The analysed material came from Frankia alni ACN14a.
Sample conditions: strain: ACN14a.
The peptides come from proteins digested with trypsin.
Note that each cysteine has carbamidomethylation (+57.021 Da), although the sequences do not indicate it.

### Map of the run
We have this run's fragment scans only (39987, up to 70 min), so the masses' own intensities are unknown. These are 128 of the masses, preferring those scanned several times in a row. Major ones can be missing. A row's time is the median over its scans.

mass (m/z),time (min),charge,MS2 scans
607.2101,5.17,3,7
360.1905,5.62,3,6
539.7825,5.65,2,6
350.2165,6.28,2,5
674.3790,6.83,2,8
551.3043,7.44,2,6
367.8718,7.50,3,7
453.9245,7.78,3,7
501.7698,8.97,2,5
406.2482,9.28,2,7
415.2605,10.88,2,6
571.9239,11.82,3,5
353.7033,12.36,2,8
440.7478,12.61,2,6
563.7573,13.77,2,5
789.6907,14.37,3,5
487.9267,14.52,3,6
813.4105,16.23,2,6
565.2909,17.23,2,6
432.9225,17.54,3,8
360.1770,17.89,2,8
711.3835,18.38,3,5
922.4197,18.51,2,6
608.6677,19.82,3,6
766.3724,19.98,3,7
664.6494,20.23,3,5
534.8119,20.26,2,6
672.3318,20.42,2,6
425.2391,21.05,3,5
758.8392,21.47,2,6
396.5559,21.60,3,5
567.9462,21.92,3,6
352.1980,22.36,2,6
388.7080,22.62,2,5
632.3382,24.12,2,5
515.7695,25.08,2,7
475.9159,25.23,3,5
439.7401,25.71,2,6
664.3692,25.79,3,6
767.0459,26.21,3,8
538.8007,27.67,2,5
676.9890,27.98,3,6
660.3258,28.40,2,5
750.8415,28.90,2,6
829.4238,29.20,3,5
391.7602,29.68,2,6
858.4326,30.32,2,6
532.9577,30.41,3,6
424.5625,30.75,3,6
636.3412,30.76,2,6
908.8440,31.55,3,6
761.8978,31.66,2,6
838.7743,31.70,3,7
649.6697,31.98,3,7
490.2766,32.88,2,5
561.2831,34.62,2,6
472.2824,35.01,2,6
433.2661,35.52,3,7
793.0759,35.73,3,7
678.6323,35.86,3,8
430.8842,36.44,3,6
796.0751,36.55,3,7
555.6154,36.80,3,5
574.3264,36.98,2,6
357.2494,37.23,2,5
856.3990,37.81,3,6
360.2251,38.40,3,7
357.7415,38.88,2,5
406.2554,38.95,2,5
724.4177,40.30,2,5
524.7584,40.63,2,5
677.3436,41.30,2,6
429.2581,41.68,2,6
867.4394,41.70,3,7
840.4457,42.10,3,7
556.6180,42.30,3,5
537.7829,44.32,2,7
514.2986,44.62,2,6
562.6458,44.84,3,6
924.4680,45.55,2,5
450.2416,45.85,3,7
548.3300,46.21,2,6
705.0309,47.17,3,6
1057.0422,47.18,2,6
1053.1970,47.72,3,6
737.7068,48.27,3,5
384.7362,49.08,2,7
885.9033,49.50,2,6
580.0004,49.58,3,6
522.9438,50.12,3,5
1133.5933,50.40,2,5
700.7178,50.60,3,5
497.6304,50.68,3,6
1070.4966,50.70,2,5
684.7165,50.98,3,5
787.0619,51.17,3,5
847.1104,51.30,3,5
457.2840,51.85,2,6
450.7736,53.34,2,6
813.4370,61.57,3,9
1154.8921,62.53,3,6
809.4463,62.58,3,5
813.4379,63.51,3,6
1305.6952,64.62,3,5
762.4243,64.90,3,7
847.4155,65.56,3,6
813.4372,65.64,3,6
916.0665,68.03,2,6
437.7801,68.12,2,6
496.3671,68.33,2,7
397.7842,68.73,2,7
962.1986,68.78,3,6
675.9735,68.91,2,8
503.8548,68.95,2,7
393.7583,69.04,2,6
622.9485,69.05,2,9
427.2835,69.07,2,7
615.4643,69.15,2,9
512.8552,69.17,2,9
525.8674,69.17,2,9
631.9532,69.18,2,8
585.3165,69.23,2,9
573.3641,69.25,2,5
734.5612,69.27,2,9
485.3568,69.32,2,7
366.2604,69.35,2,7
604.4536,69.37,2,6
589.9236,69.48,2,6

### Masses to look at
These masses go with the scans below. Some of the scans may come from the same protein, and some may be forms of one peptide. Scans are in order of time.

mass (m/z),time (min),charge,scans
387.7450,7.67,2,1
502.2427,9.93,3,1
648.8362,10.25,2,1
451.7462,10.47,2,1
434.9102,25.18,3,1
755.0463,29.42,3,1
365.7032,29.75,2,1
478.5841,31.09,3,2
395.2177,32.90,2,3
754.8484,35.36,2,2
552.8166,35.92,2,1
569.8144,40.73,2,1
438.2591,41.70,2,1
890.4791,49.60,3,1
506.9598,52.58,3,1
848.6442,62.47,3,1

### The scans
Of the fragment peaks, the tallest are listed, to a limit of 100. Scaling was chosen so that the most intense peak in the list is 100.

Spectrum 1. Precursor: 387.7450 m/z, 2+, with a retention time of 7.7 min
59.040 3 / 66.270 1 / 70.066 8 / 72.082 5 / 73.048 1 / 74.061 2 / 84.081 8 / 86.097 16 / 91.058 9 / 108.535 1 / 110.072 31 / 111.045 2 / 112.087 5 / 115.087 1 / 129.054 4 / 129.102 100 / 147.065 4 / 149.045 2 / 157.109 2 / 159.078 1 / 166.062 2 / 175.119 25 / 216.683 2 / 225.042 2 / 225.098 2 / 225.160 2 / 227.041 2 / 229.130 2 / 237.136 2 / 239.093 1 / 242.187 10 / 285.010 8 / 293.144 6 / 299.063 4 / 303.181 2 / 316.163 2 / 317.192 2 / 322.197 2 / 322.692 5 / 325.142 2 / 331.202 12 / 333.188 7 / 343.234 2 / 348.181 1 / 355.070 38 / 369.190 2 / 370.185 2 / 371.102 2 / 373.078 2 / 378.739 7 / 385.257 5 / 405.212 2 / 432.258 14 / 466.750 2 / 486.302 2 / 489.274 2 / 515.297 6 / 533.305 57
Possible sequences:
1. LKTVGTR (moderate)
Protein: GTPase Era (era, Q0RP71), if the peptide is right
Peak assignments: y5 (533.305); y1 (175.119); imm. L/I (86.097); y4 (432.258); y6++ (331.202); b2 (242.187); imm. K-NH3 (84.081); y3 (333.188); precursor-H2O++ (378.739); y5-H2O (515.297); imm. R-NH3 (112.087); imm. V (72.082); y6-NH3++ (322.692); b2-NH3 (225.160); y6-H2O++ (322.197); y1-H2O (157.109); y3-NH3 (316.163); b3 (343.234); imm. T (74.061)

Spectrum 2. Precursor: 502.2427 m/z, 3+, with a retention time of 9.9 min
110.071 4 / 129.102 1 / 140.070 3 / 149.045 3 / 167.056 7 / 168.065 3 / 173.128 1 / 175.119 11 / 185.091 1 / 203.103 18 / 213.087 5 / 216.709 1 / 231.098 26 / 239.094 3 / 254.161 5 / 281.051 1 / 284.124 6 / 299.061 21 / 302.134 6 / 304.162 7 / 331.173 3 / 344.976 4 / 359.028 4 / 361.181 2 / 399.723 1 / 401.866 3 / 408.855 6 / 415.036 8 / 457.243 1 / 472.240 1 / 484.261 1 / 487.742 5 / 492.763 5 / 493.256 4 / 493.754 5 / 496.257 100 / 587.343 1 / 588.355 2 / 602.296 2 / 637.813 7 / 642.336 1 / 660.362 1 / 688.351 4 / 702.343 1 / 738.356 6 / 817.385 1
Possible sequences:
1. TEAPDPRPAHEER (very high)
Protein: Transcriptional regulator (TetR-family) (FRAAL6055, Q0RCZ5)
Peak assignments: y8++ (496.257); b2 (231.098); a2 (203.103); y1 (175.119); y11++ (637.813); y2 (304.162); y6 (738.356); b3 (302.134); b3-H2O (284.124); int. PR (254.161); y8-NH3++ (487.742); b2-H2O (213.087); int. PRPAHE (688.351); imm. H (110.071); y10+++ (401.866); y10++ (602.296); y12++ (702.343)

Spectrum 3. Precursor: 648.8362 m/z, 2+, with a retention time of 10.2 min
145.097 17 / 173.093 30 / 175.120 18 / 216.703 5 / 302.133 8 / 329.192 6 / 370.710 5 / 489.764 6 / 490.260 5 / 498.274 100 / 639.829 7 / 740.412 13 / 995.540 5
Possible sequences:
1. TAEPASPGTRPGR (high)
Protein: Transcriptional regulator (TetR-family) (FRAAL6055, Q0RCZ5)
Peak assignments: y10++ (498.274); b2 (173.093); y1 (175.120); a2 (145.097); y7 (740.412); b3 (302.133); precursor-H2O++ (639.829); y3 (329.192); y10-NH3++ (489.764); y10 (995.540); y7++ (370.710)

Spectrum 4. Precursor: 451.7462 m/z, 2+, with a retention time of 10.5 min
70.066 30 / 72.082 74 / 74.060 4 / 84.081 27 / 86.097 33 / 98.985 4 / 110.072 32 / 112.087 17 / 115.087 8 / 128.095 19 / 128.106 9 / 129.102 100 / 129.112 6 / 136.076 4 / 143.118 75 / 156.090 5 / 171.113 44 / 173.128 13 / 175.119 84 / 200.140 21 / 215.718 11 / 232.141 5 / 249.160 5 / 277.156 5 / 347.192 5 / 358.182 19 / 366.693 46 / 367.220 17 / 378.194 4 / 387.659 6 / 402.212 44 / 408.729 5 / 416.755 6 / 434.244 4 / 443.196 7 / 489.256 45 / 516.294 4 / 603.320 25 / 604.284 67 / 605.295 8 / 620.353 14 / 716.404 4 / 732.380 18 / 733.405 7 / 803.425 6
Possible sequences:
1. VAKDWQR (very high)
Protein: GTPase Era (era, Q0RP71)
Peak assignments: y1 (175.119); a2 (143.118); imm. V (72.082); y4 (604.284); y5++ (366.693); y3 (489.256); b2 (171.113); y6++ (402.212); imm. K-NH3 (84.081); int. AK (200.140); y5-NH3++ (358.182); y5 (732.380); imm. R-NH3 (112.087); imm. R (129.112)

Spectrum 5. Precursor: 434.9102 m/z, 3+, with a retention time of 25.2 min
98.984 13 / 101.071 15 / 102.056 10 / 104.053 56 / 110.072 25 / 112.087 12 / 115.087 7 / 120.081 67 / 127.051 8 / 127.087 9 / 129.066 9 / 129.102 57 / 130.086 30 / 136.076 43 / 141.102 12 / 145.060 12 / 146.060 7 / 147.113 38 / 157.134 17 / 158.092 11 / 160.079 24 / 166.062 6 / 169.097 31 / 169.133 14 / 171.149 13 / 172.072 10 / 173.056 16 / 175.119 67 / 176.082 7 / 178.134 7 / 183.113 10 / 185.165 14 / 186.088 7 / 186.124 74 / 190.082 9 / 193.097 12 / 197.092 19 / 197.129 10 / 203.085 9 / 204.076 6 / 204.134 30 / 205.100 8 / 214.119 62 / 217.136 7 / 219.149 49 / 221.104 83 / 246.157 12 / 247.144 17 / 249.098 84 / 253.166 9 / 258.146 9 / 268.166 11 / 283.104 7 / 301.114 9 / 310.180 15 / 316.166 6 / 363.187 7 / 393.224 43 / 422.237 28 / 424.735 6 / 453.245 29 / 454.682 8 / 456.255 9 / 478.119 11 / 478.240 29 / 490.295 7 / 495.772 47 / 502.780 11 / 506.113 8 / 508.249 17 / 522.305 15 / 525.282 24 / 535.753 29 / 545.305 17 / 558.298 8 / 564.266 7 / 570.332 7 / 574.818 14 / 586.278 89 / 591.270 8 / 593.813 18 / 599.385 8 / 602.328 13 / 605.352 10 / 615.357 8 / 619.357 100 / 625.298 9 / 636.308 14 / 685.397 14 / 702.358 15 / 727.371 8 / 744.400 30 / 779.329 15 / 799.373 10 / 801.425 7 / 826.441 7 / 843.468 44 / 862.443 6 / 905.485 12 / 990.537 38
Possible sequences:
1. VNVFVERPSQK (very high)
Protein: GTPase Era (era, Q0RP71)
Peak assignments: a2 (186.124); imm. F (120.081); b2 (214.119); y1-H2O (129.102); y8++ (495.772); y7 (843.468); y8 (990.537); y1 (147.113); y6 (744.400); y1-NH3 (130.086); y7++ (422.237); b2-NH3 (197.092); y10-NH3++ (593.813); y9++ (545.305); imm. Q (101.071); y10++ (602.328); imm. R-NH3 (112.087); imm. E (102.056); y2-NH3 (258.146); y5 (615.357); y6-NH3 (727.371)
Probably co-isolated: MTDRYGADFAR, charge 3, m/z 434.87; its peaks: y1 (175.119); y2 (246.157); y3 (393.224); y4 (508.249); y6 (636.308); y7 (799.373)

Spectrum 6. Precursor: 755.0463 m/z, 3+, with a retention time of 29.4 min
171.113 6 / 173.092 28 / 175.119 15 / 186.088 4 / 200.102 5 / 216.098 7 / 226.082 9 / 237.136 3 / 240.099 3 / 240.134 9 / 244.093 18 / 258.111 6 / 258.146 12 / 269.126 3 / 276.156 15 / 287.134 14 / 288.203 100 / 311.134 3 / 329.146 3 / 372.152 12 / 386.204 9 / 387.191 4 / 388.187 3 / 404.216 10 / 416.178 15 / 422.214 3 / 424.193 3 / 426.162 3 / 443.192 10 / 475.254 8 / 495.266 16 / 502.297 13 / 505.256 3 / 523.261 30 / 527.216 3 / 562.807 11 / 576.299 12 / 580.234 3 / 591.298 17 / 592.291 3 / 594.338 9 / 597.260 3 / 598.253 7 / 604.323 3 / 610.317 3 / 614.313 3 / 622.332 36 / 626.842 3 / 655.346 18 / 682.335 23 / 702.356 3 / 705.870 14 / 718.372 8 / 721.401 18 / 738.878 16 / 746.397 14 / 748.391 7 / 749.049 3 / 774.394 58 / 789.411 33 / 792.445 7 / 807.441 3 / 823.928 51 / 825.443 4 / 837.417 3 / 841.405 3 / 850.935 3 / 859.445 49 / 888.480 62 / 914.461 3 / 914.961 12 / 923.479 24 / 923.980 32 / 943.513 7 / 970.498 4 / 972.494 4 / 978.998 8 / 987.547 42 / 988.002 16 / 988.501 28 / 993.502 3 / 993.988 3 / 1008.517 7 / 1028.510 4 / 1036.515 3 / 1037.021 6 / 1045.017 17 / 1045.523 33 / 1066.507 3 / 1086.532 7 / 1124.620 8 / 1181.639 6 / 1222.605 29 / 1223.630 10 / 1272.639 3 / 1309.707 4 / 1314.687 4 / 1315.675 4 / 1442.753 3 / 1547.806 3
Possible sequences: no reliable match
Seems to contain ions of: TANEQAVALGRYPDAQTAQEK, charge 3, m/z 754.38; its peaks: b2 (173.092); y2 (276.156); b3 (287.134); y3 (404.216); b4 (416.178); y4 (475.254); y5 (576.299)

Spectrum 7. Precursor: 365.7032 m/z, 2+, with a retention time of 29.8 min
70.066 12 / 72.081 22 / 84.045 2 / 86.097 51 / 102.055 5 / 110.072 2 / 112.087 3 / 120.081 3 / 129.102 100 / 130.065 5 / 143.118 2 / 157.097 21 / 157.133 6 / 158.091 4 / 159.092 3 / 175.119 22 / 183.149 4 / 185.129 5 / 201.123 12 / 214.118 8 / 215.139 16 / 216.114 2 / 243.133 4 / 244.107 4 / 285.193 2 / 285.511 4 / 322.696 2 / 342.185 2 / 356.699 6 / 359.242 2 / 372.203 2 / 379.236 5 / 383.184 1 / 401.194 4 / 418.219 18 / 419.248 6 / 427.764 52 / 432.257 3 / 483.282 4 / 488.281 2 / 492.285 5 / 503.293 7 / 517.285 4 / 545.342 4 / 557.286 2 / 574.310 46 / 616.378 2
Possible sequences:
1. GVGVGWR (high)
Protein: Methyltransferase (FRAAL3697, Q0RJH2)
Peak assignments: a2 (129.102); y5 (574.310); imm. V (72.081); y1 (175.119); b2 (157.097); y3 (418.219); b3 (214.118); precursor-H2O++ (356.699); y1-NH3 (158.091); y3-NH3 (401.194); int. GW (244.107); y4 (517.285); imm. R-NH3 (112.087); imm. W (159.092); y5-NH3 (557.286); int. GW-CO (216.114)

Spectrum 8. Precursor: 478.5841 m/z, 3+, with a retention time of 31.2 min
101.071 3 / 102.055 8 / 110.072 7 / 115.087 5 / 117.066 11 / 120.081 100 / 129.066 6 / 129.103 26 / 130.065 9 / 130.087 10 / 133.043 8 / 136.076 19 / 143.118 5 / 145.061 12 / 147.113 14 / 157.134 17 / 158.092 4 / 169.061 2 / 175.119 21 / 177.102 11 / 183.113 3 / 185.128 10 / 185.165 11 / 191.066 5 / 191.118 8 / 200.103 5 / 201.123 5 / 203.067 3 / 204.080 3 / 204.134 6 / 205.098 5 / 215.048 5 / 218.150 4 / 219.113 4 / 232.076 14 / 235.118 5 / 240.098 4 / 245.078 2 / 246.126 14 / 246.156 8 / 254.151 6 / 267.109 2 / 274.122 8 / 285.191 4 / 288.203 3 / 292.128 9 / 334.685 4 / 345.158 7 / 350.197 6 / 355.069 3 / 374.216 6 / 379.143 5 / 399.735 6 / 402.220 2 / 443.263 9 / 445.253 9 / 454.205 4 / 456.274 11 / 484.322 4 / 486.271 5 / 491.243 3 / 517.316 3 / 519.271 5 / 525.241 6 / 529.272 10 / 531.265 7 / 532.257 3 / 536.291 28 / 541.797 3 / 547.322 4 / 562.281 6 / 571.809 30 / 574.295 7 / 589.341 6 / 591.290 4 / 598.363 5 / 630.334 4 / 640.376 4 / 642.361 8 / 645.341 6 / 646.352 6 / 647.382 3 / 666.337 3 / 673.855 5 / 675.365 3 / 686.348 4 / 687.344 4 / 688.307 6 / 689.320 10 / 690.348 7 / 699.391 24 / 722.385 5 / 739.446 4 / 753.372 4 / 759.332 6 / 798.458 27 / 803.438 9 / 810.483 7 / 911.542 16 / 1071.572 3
Possible sequences:
1. SGFACLVGRPNAGK (very high)
Protein: GTPase Era (era, Q0RP71)
Peak assignments: imm. F (120.081); y11++ (571.809); y10++ (536.291); y8 (798.458); y1-H2O (129.103); y7 (699.391); y9 (911.542); int. AC (232.076); y1 (147.113); b2 (145.061); y9++ (456.274); a2 (117.066); int. GF-CO (177.102); y1-NH3 (130.087); b3 (292.128); imm. C(cam) (133.043); b3-H2O (274.122); int. FA-CO (191.118); y6 (642.361); b4-H2O (345.158); y8++ (399.735); y2 (204.134); y7++ (350.197); y12++ (645.341); int. AG (129.066); int. GF (205.098); int. FAC (379.143); y5 (486.271); y13++ (673.855); int. FA (219.113); y10 (1071.572); int. AC-CO (204.080); int. AG-CO (101.071)
Probably co-isolated: KLQFEVDEAQAR, charge 3, m/z 478.58; its peaks: y1 (175.119); y2 (246.156); y3 (374.216); y4 (445.253); b4 (517.316); y5 (574.295); b5 (646.352); y6 (689.320)

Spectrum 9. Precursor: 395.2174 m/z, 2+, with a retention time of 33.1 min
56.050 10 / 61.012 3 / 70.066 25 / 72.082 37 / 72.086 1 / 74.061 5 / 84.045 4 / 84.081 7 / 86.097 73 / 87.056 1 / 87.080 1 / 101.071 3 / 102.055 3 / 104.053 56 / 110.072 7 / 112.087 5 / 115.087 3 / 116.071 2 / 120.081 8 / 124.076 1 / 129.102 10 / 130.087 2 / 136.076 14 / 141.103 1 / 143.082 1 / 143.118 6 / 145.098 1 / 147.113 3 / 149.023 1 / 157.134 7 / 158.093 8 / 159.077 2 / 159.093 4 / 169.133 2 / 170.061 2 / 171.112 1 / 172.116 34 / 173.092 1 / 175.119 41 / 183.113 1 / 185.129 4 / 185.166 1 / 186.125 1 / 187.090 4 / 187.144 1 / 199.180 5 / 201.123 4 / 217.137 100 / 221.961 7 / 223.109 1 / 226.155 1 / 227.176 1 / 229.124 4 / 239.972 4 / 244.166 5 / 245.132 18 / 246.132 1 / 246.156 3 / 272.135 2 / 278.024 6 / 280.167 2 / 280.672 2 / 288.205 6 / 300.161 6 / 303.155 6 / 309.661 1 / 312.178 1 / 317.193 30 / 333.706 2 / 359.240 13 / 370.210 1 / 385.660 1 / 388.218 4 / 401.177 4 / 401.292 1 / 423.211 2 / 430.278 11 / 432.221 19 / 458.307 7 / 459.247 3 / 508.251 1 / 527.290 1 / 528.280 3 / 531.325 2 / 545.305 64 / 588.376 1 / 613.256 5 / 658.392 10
Possible sequences:
1. MLDIAAR (high)
Protein: Luciferase-like domain-containing protein (FRAAL6623, Q0RBE0)
Peak assignments: a2 (217.137); imm. L/I (86.097); y5 (545.305); imm. M (104.053); y1 (175.119); y3 (317.193); b2 (245.132); y4 (430.278); y6 (658.392); y1-NH3 (158.093); int. IA-CO (157.134); imm. R-NH3 (112.087); int. IA (185.129); int. AA-CO (115.087); y5-NH3 (528.280); y2 (246.156); y5-H2O (527.290); int. AA (143.082)

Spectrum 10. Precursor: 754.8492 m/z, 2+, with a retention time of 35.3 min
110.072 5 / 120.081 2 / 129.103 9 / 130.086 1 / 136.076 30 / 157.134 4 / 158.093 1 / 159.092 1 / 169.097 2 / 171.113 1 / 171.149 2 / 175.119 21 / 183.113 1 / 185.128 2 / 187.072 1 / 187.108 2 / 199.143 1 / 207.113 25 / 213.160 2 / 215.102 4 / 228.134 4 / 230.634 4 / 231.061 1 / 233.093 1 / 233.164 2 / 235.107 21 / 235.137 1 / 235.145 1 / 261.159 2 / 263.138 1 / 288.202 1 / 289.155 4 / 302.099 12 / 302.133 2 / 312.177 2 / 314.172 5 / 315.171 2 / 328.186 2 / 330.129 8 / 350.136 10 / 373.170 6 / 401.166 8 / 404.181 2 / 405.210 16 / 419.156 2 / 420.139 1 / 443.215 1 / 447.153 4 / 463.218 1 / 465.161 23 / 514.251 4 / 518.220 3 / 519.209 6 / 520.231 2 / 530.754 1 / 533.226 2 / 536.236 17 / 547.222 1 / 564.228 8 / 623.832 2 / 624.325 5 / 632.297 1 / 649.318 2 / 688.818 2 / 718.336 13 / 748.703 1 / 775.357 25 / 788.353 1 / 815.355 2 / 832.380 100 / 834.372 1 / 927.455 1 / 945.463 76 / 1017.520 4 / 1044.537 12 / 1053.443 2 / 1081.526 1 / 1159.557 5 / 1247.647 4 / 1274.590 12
Possible sequences:
1. YADDVLGGPTDTER (very high)
Protein: Methyltransferase (FRAAL3697, Q0RJH2)
Peak assignments: y8 (832.380); y9 (945.463); imm. Y (136.076); y7 (775.357); a2 (207.113); b4 (465.161); y1 (175.119); b2 (235.107); a5 (536.236); y3 (405.210); y6 (718.336); y12 (1274.590); int. ADD (302.099); y10 (1044.537); b3 (350.136); int. DDV (330.129); b5 (564.228); int. ADDV (401.166); y11 (1159.557); y10-NH3++ (514.251); int. LGG (228.134); b4-H2O (447.153); int. DV (215.102); y8-NH3 (815.355); int. DVL (328.186); y4 (520.231); int. DV-CO (187.108); int. VL (213.160); int. DDVL (443.215); y9-H2O (927.455); int. DD (231.061); int. LG (171.113); int. AD (187.072); y1-NH3 (158.093)

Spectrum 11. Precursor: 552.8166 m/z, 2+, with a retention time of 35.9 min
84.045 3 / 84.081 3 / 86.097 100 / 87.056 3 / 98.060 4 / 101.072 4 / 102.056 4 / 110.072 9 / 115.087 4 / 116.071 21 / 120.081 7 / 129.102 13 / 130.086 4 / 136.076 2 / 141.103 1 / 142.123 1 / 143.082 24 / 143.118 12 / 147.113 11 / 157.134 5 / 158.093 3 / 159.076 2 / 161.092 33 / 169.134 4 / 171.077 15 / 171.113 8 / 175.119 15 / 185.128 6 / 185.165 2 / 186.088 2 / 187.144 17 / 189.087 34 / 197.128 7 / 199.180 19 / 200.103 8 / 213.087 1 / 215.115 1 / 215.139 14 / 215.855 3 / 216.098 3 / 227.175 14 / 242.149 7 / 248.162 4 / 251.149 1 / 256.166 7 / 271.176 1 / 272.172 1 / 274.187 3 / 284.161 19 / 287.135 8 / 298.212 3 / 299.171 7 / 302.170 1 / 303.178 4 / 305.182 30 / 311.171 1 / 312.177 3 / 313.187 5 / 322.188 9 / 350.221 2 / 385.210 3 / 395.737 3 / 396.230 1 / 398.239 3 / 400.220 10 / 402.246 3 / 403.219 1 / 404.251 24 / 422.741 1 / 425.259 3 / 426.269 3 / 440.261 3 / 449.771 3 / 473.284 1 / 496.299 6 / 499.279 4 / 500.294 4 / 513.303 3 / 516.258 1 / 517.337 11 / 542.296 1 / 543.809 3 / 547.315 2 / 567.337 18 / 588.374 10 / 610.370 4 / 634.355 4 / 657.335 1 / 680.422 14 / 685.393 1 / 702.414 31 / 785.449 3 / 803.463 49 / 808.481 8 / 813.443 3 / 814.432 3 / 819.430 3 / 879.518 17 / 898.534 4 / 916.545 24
Possible sequences:
1. STLTNALVGTK (very high)
Protein: GTPase Era (era, Q0RP71)
Peak assignments: imm. L/I (86.097); y8 (803.463); b2 (189.087); a2 (161.092); y7 (702.414); y3 (305.182); y4 (404.251); y9 (916.545); b3-H2O (284.161); int. TL-CO (187.144); b2-H2O (171.077); int. TL (215.139); y1-H2O (129.102); y1 (147.113); y5 (517.337); y6 (588.374); int. LTNA (400.220); int. TNA (287.135); int. TL-H2O (197.128); int. NAL (299.171); int. AL (185.128); int. AL-CO (157.134); y2 (248.162); y1-NH3 (130.086); y9-H2O (898.534); y10-H2O++ (500.294); b4-H2O (385.210); imm. K-NH3 (84.081); int. TN (216.098); y8-H2O (785.449); y9-H2O++ (449.771); precursor-H2O++ (543.809); int. NA-CO (158.093); int. NALV (398.239); imm. N (87.056); int. NA (186.088); int. GT (159.076); y7-NH3 (685.393); b3 (302.170); b4 (403.219)

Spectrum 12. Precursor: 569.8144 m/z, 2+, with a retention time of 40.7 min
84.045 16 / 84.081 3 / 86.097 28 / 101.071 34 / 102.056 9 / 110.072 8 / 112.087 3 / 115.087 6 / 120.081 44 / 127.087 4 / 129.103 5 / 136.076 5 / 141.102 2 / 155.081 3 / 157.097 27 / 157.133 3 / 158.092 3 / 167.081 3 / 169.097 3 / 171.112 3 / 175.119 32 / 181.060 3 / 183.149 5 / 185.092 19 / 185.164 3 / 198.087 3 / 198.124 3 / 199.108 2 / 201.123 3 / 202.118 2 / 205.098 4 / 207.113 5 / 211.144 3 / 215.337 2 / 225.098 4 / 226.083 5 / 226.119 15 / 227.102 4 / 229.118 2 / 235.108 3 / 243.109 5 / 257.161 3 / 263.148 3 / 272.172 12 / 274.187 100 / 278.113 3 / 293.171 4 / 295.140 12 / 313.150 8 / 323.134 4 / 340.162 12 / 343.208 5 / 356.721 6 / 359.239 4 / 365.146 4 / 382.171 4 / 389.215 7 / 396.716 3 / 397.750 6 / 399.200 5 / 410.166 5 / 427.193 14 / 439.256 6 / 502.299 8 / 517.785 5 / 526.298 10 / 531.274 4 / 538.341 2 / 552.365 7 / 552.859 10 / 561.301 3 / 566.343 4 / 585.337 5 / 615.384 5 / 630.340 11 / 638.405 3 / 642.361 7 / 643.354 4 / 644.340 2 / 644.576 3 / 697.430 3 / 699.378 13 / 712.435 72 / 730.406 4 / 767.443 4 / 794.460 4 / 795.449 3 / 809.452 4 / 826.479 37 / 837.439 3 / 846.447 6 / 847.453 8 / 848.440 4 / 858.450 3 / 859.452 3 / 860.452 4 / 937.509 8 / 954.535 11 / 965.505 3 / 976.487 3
Possible sequences:
1. SPQNPLLDVR (very high)
Protein: GTPase Era (era, Q0RP71)
Peak assignments: y2 (274.187); y6 (712.435); y7 (826.479); imm. Q (101.071); y1 (175.119); imm. L/I (86.097); a2 (157.097); b2 (185.092); imm. Q-NH3 (84.045); int. PQ (226.119); b4 (427.193); b3-H2O (295.140); int. PQN (340.162); y8 (954.535); y9++ (526.298); y8-NH3 (937.509); b3 (313.150); y4 (502.299); y3 (389.215); int. PLLD (439.256); y6++ (356.721); b4-NH3 (410.166); int. PL-CO (183.149); int. QN (243.109); a4 (399.200); y9-NH3++ (517.785); y5 (615.384); y7-NH3 (809.452); int. LD-CO (201.123); int. PL (211.144); y2-NH3 (257.161); b2-H2O (167.081); int. PQ-CO (198.124); precursor-NH3++ (561.301); y1-NH3 (158.092); imm. R-NH3 (112.087); int. LD (229.118)

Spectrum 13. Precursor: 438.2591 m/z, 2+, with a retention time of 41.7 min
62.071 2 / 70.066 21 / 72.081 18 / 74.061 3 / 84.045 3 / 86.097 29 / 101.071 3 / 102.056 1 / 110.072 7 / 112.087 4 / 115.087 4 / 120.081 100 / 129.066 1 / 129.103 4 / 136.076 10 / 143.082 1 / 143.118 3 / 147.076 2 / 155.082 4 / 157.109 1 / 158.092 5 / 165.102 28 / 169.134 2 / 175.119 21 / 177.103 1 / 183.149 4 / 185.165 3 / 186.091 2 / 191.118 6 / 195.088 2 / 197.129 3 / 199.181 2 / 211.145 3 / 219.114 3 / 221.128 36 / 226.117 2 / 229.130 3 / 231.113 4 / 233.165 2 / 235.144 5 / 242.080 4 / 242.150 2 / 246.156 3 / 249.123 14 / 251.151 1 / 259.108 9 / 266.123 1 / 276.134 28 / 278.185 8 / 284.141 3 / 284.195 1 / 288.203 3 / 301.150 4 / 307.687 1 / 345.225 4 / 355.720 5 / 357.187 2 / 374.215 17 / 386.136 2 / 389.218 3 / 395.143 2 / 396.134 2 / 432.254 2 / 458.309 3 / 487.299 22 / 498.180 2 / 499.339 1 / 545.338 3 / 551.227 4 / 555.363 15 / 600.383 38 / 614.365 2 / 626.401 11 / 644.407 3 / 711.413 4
Possible sequences:
1. FQLLGAAR (very high)
Protein: Transcriptional regulator (TetR-family) (FRAAL6055, Q0RCZ5)
Peak assignments: imm. F (120.081); y6 (600.383); imm. L/I (86.097); b2 (276.134); y5 (487.299); y1 (175.119); y4 (374.215); b2-NH3 (259.108); y1-NH3 (158.092); imm. R-NH3 (112.087); y7-NH3 (711.413); int. AA-CO (115.087); b3 (389.218); imm. Q (101.071); y2-NH3 (229.130); y2 (246.156); imm. Q-NH3 (84.045); y4-NH3 (357.187); int. QL (242.150); int. GA (129.066); y1-H2O (157.109); int. LLG (284.195); int. AA (143.082)
Probably co-isolated: TFAPIGIR, charge 2, m/z 437.76; its peaks: b2 (249.123); y2 (288.203); y3 (345.225); y4 (458.309); y5 (555.363); y6 (626.401)

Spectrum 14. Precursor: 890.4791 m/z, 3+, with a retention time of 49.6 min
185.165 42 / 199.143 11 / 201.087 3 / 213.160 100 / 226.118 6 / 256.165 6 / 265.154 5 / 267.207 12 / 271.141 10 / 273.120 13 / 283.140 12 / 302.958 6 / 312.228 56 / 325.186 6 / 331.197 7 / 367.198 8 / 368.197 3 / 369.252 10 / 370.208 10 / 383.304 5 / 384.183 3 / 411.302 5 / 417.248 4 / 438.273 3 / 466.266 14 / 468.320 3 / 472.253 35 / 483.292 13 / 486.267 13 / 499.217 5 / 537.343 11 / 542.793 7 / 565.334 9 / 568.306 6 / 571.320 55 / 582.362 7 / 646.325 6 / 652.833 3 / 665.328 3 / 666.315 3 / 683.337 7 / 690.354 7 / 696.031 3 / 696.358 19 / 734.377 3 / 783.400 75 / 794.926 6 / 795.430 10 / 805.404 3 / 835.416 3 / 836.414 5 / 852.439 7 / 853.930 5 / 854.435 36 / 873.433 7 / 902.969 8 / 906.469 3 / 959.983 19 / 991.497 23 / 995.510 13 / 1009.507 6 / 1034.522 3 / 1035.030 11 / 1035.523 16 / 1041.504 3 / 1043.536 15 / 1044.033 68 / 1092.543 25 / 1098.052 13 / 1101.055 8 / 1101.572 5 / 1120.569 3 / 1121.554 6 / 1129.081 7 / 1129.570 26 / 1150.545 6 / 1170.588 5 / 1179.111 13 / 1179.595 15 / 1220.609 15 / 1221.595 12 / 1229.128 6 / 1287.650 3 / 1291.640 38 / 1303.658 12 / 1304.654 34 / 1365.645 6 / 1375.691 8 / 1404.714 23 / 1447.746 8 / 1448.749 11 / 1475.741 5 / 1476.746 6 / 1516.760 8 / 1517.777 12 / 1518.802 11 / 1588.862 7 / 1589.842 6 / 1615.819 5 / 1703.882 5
Possible sequences: no peptide assigned

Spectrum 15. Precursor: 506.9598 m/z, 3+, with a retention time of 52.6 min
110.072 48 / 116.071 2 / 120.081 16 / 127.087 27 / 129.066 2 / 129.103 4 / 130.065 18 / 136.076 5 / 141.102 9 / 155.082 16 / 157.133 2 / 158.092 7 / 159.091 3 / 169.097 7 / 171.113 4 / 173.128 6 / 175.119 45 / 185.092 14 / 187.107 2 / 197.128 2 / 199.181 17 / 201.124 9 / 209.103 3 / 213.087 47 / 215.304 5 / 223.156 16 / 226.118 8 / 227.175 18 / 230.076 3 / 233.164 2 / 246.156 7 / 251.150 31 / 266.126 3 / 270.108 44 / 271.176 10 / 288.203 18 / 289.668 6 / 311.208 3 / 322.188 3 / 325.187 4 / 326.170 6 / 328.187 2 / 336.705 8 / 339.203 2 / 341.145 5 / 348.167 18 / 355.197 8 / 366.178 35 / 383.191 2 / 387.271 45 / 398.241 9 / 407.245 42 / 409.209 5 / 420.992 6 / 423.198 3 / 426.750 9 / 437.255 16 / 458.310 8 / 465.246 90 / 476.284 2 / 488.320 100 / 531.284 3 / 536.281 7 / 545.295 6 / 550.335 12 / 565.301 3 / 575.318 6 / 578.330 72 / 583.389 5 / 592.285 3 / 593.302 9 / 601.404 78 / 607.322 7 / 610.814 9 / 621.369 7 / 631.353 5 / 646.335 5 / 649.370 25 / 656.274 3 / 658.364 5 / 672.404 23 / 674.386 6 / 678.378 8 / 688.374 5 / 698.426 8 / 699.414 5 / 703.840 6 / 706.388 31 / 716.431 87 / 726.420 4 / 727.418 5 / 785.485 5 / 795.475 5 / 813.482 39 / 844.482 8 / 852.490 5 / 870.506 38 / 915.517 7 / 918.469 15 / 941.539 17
Possible sequences:
1. HLDVLAGPDLTVLR (very high)
Protein: Methyltransferase (FRAAL3697, Q0RJH2)
Peak assignments: y4 (488.320); b4 (465.246); y6 (716.431); y5 (601.404); b5 (578.330); imm. H (110.072); int. PD (213.087); y3 (387.271); y1 (175.119); int. GPD (270.108); y7++ (407.245); y7 (813.482); y8 (870.506); b3 (366.178); b2 (251.150); b7 (706.388); int. GP-CO (127.087); b6 (649.370); b3-H2O (348.167); y2 (288.203); y9 (941.539); int. GP (155.082); a2 (223.156); b9 (918.469); int. PD-CO (185.092); a5 (550.335); y2-NH3 (271.176); int. TV (201.124); y7-H2O++ (398.241); y8-H2O++ (426.750); y6-H2O (698.426); int. AGP (226.118); y1-NH3 (158.092); a6 (621.369); int. PDL (326.170); int. TV-CO (173.128); b5++ (289.668); y8-H2O (852.490); y5-H2O (583.389); int. AGPD (341.145); b7-H2O (688.374); b6-H2O (631.353); y7-H2O (795.475); b6++ (325.187); int. AG (129.066); int. LAGP (339.203); int. GPDL (383.191); int. LDV (328.187)

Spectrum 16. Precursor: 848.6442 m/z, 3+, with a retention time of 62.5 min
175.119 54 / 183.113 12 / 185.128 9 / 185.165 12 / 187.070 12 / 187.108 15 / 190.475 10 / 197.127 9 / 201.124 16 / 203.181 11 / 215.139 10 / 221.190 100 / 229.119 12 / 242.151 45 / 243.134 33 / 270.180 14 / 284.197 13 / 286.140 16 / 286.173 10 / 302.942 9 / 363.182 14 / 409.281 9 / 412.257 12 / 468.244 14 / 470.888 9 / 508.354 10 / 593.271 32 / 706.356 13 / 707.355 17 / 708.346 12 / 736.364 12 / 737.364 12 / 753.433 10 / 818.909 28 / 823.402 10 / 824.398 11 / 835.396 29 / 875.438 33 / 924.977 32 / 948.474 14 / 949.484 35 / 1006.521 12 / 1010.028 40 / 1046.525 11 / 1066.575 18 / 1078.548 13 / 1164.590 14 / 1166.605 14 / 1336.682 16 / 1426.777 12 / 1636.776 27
Possible sequences: none found
Seems to contain ions of: EGVVTVEESNTFGLELELTEGMR, charge 3, m/z 847.08; its peaks: y1 (175.119); b2 (187.070); b3 (286.140); y3 (363.182); y5 (593.271); y6 (706.356); y7 (835.396)

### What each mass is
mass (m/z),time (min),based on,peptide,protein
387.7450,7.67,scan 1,LKTVGTR (uncertain),"era, if the peptide is right"
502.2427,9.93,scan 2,TEAPDPRPAHEER,Transcriptional regulator (TetR-family) (Q0RCZ5)
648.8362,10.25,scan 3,TAEPASPGTRPGR,Transcriptional regulator (TetR-family) (Q0RCZ5)
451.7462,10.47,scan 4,VAKDWQR,era
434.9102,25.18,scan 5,VNVFVERPSQK,era
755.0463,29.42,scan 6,no label,-
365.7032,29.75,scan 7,GVGVGWR,Methyltransferase (Q0RJH2)
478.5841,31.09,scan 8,SGFACLVGRPNAGK,era
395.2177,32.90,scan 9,MLDIAAR,Luciferase-like domain-containing protein (Q0RBE0)
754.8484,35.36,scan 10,YADDVLGGPTDTER,Methyltransferase (Q0RJH2)
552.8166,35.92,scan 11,STLTNALVGTK,era
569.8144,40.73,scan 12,SPQNPLLDVR,era
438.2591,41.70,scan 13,FQLLGAAR,Transcriptional regulator (TetR-family) (Q0RCZ5)
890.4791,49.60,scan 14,no label,-
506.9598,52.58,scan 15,HLDVLAGPDLTVLR,Methyltransferase (Q0RJH2)
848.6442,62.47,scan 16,no label,-

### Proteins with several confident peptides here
- Scans 2, 3 and 13: 3 peptides of Transcriptional regulator (TetR-family) (FRAAL6055, Q0RCZ5). These scans cover residues 2-14, 25-32 and 209-221 of its 225 residues.
- Scans 4, 5, 8, 11 and 12: 5 peptides of GTPase Era (era, Q0RP71). These scans cover residues 18-42, 240-260 and 298-304 of its 314 residues. Scan 1 may belong here too.
- Scans 7, 10 and 15: 3 peptides of Methyltransferase (FRAAL3697, Q0RJH2). These scans cover residues 11-24, 46-52 and 86-99 of its 269 residues.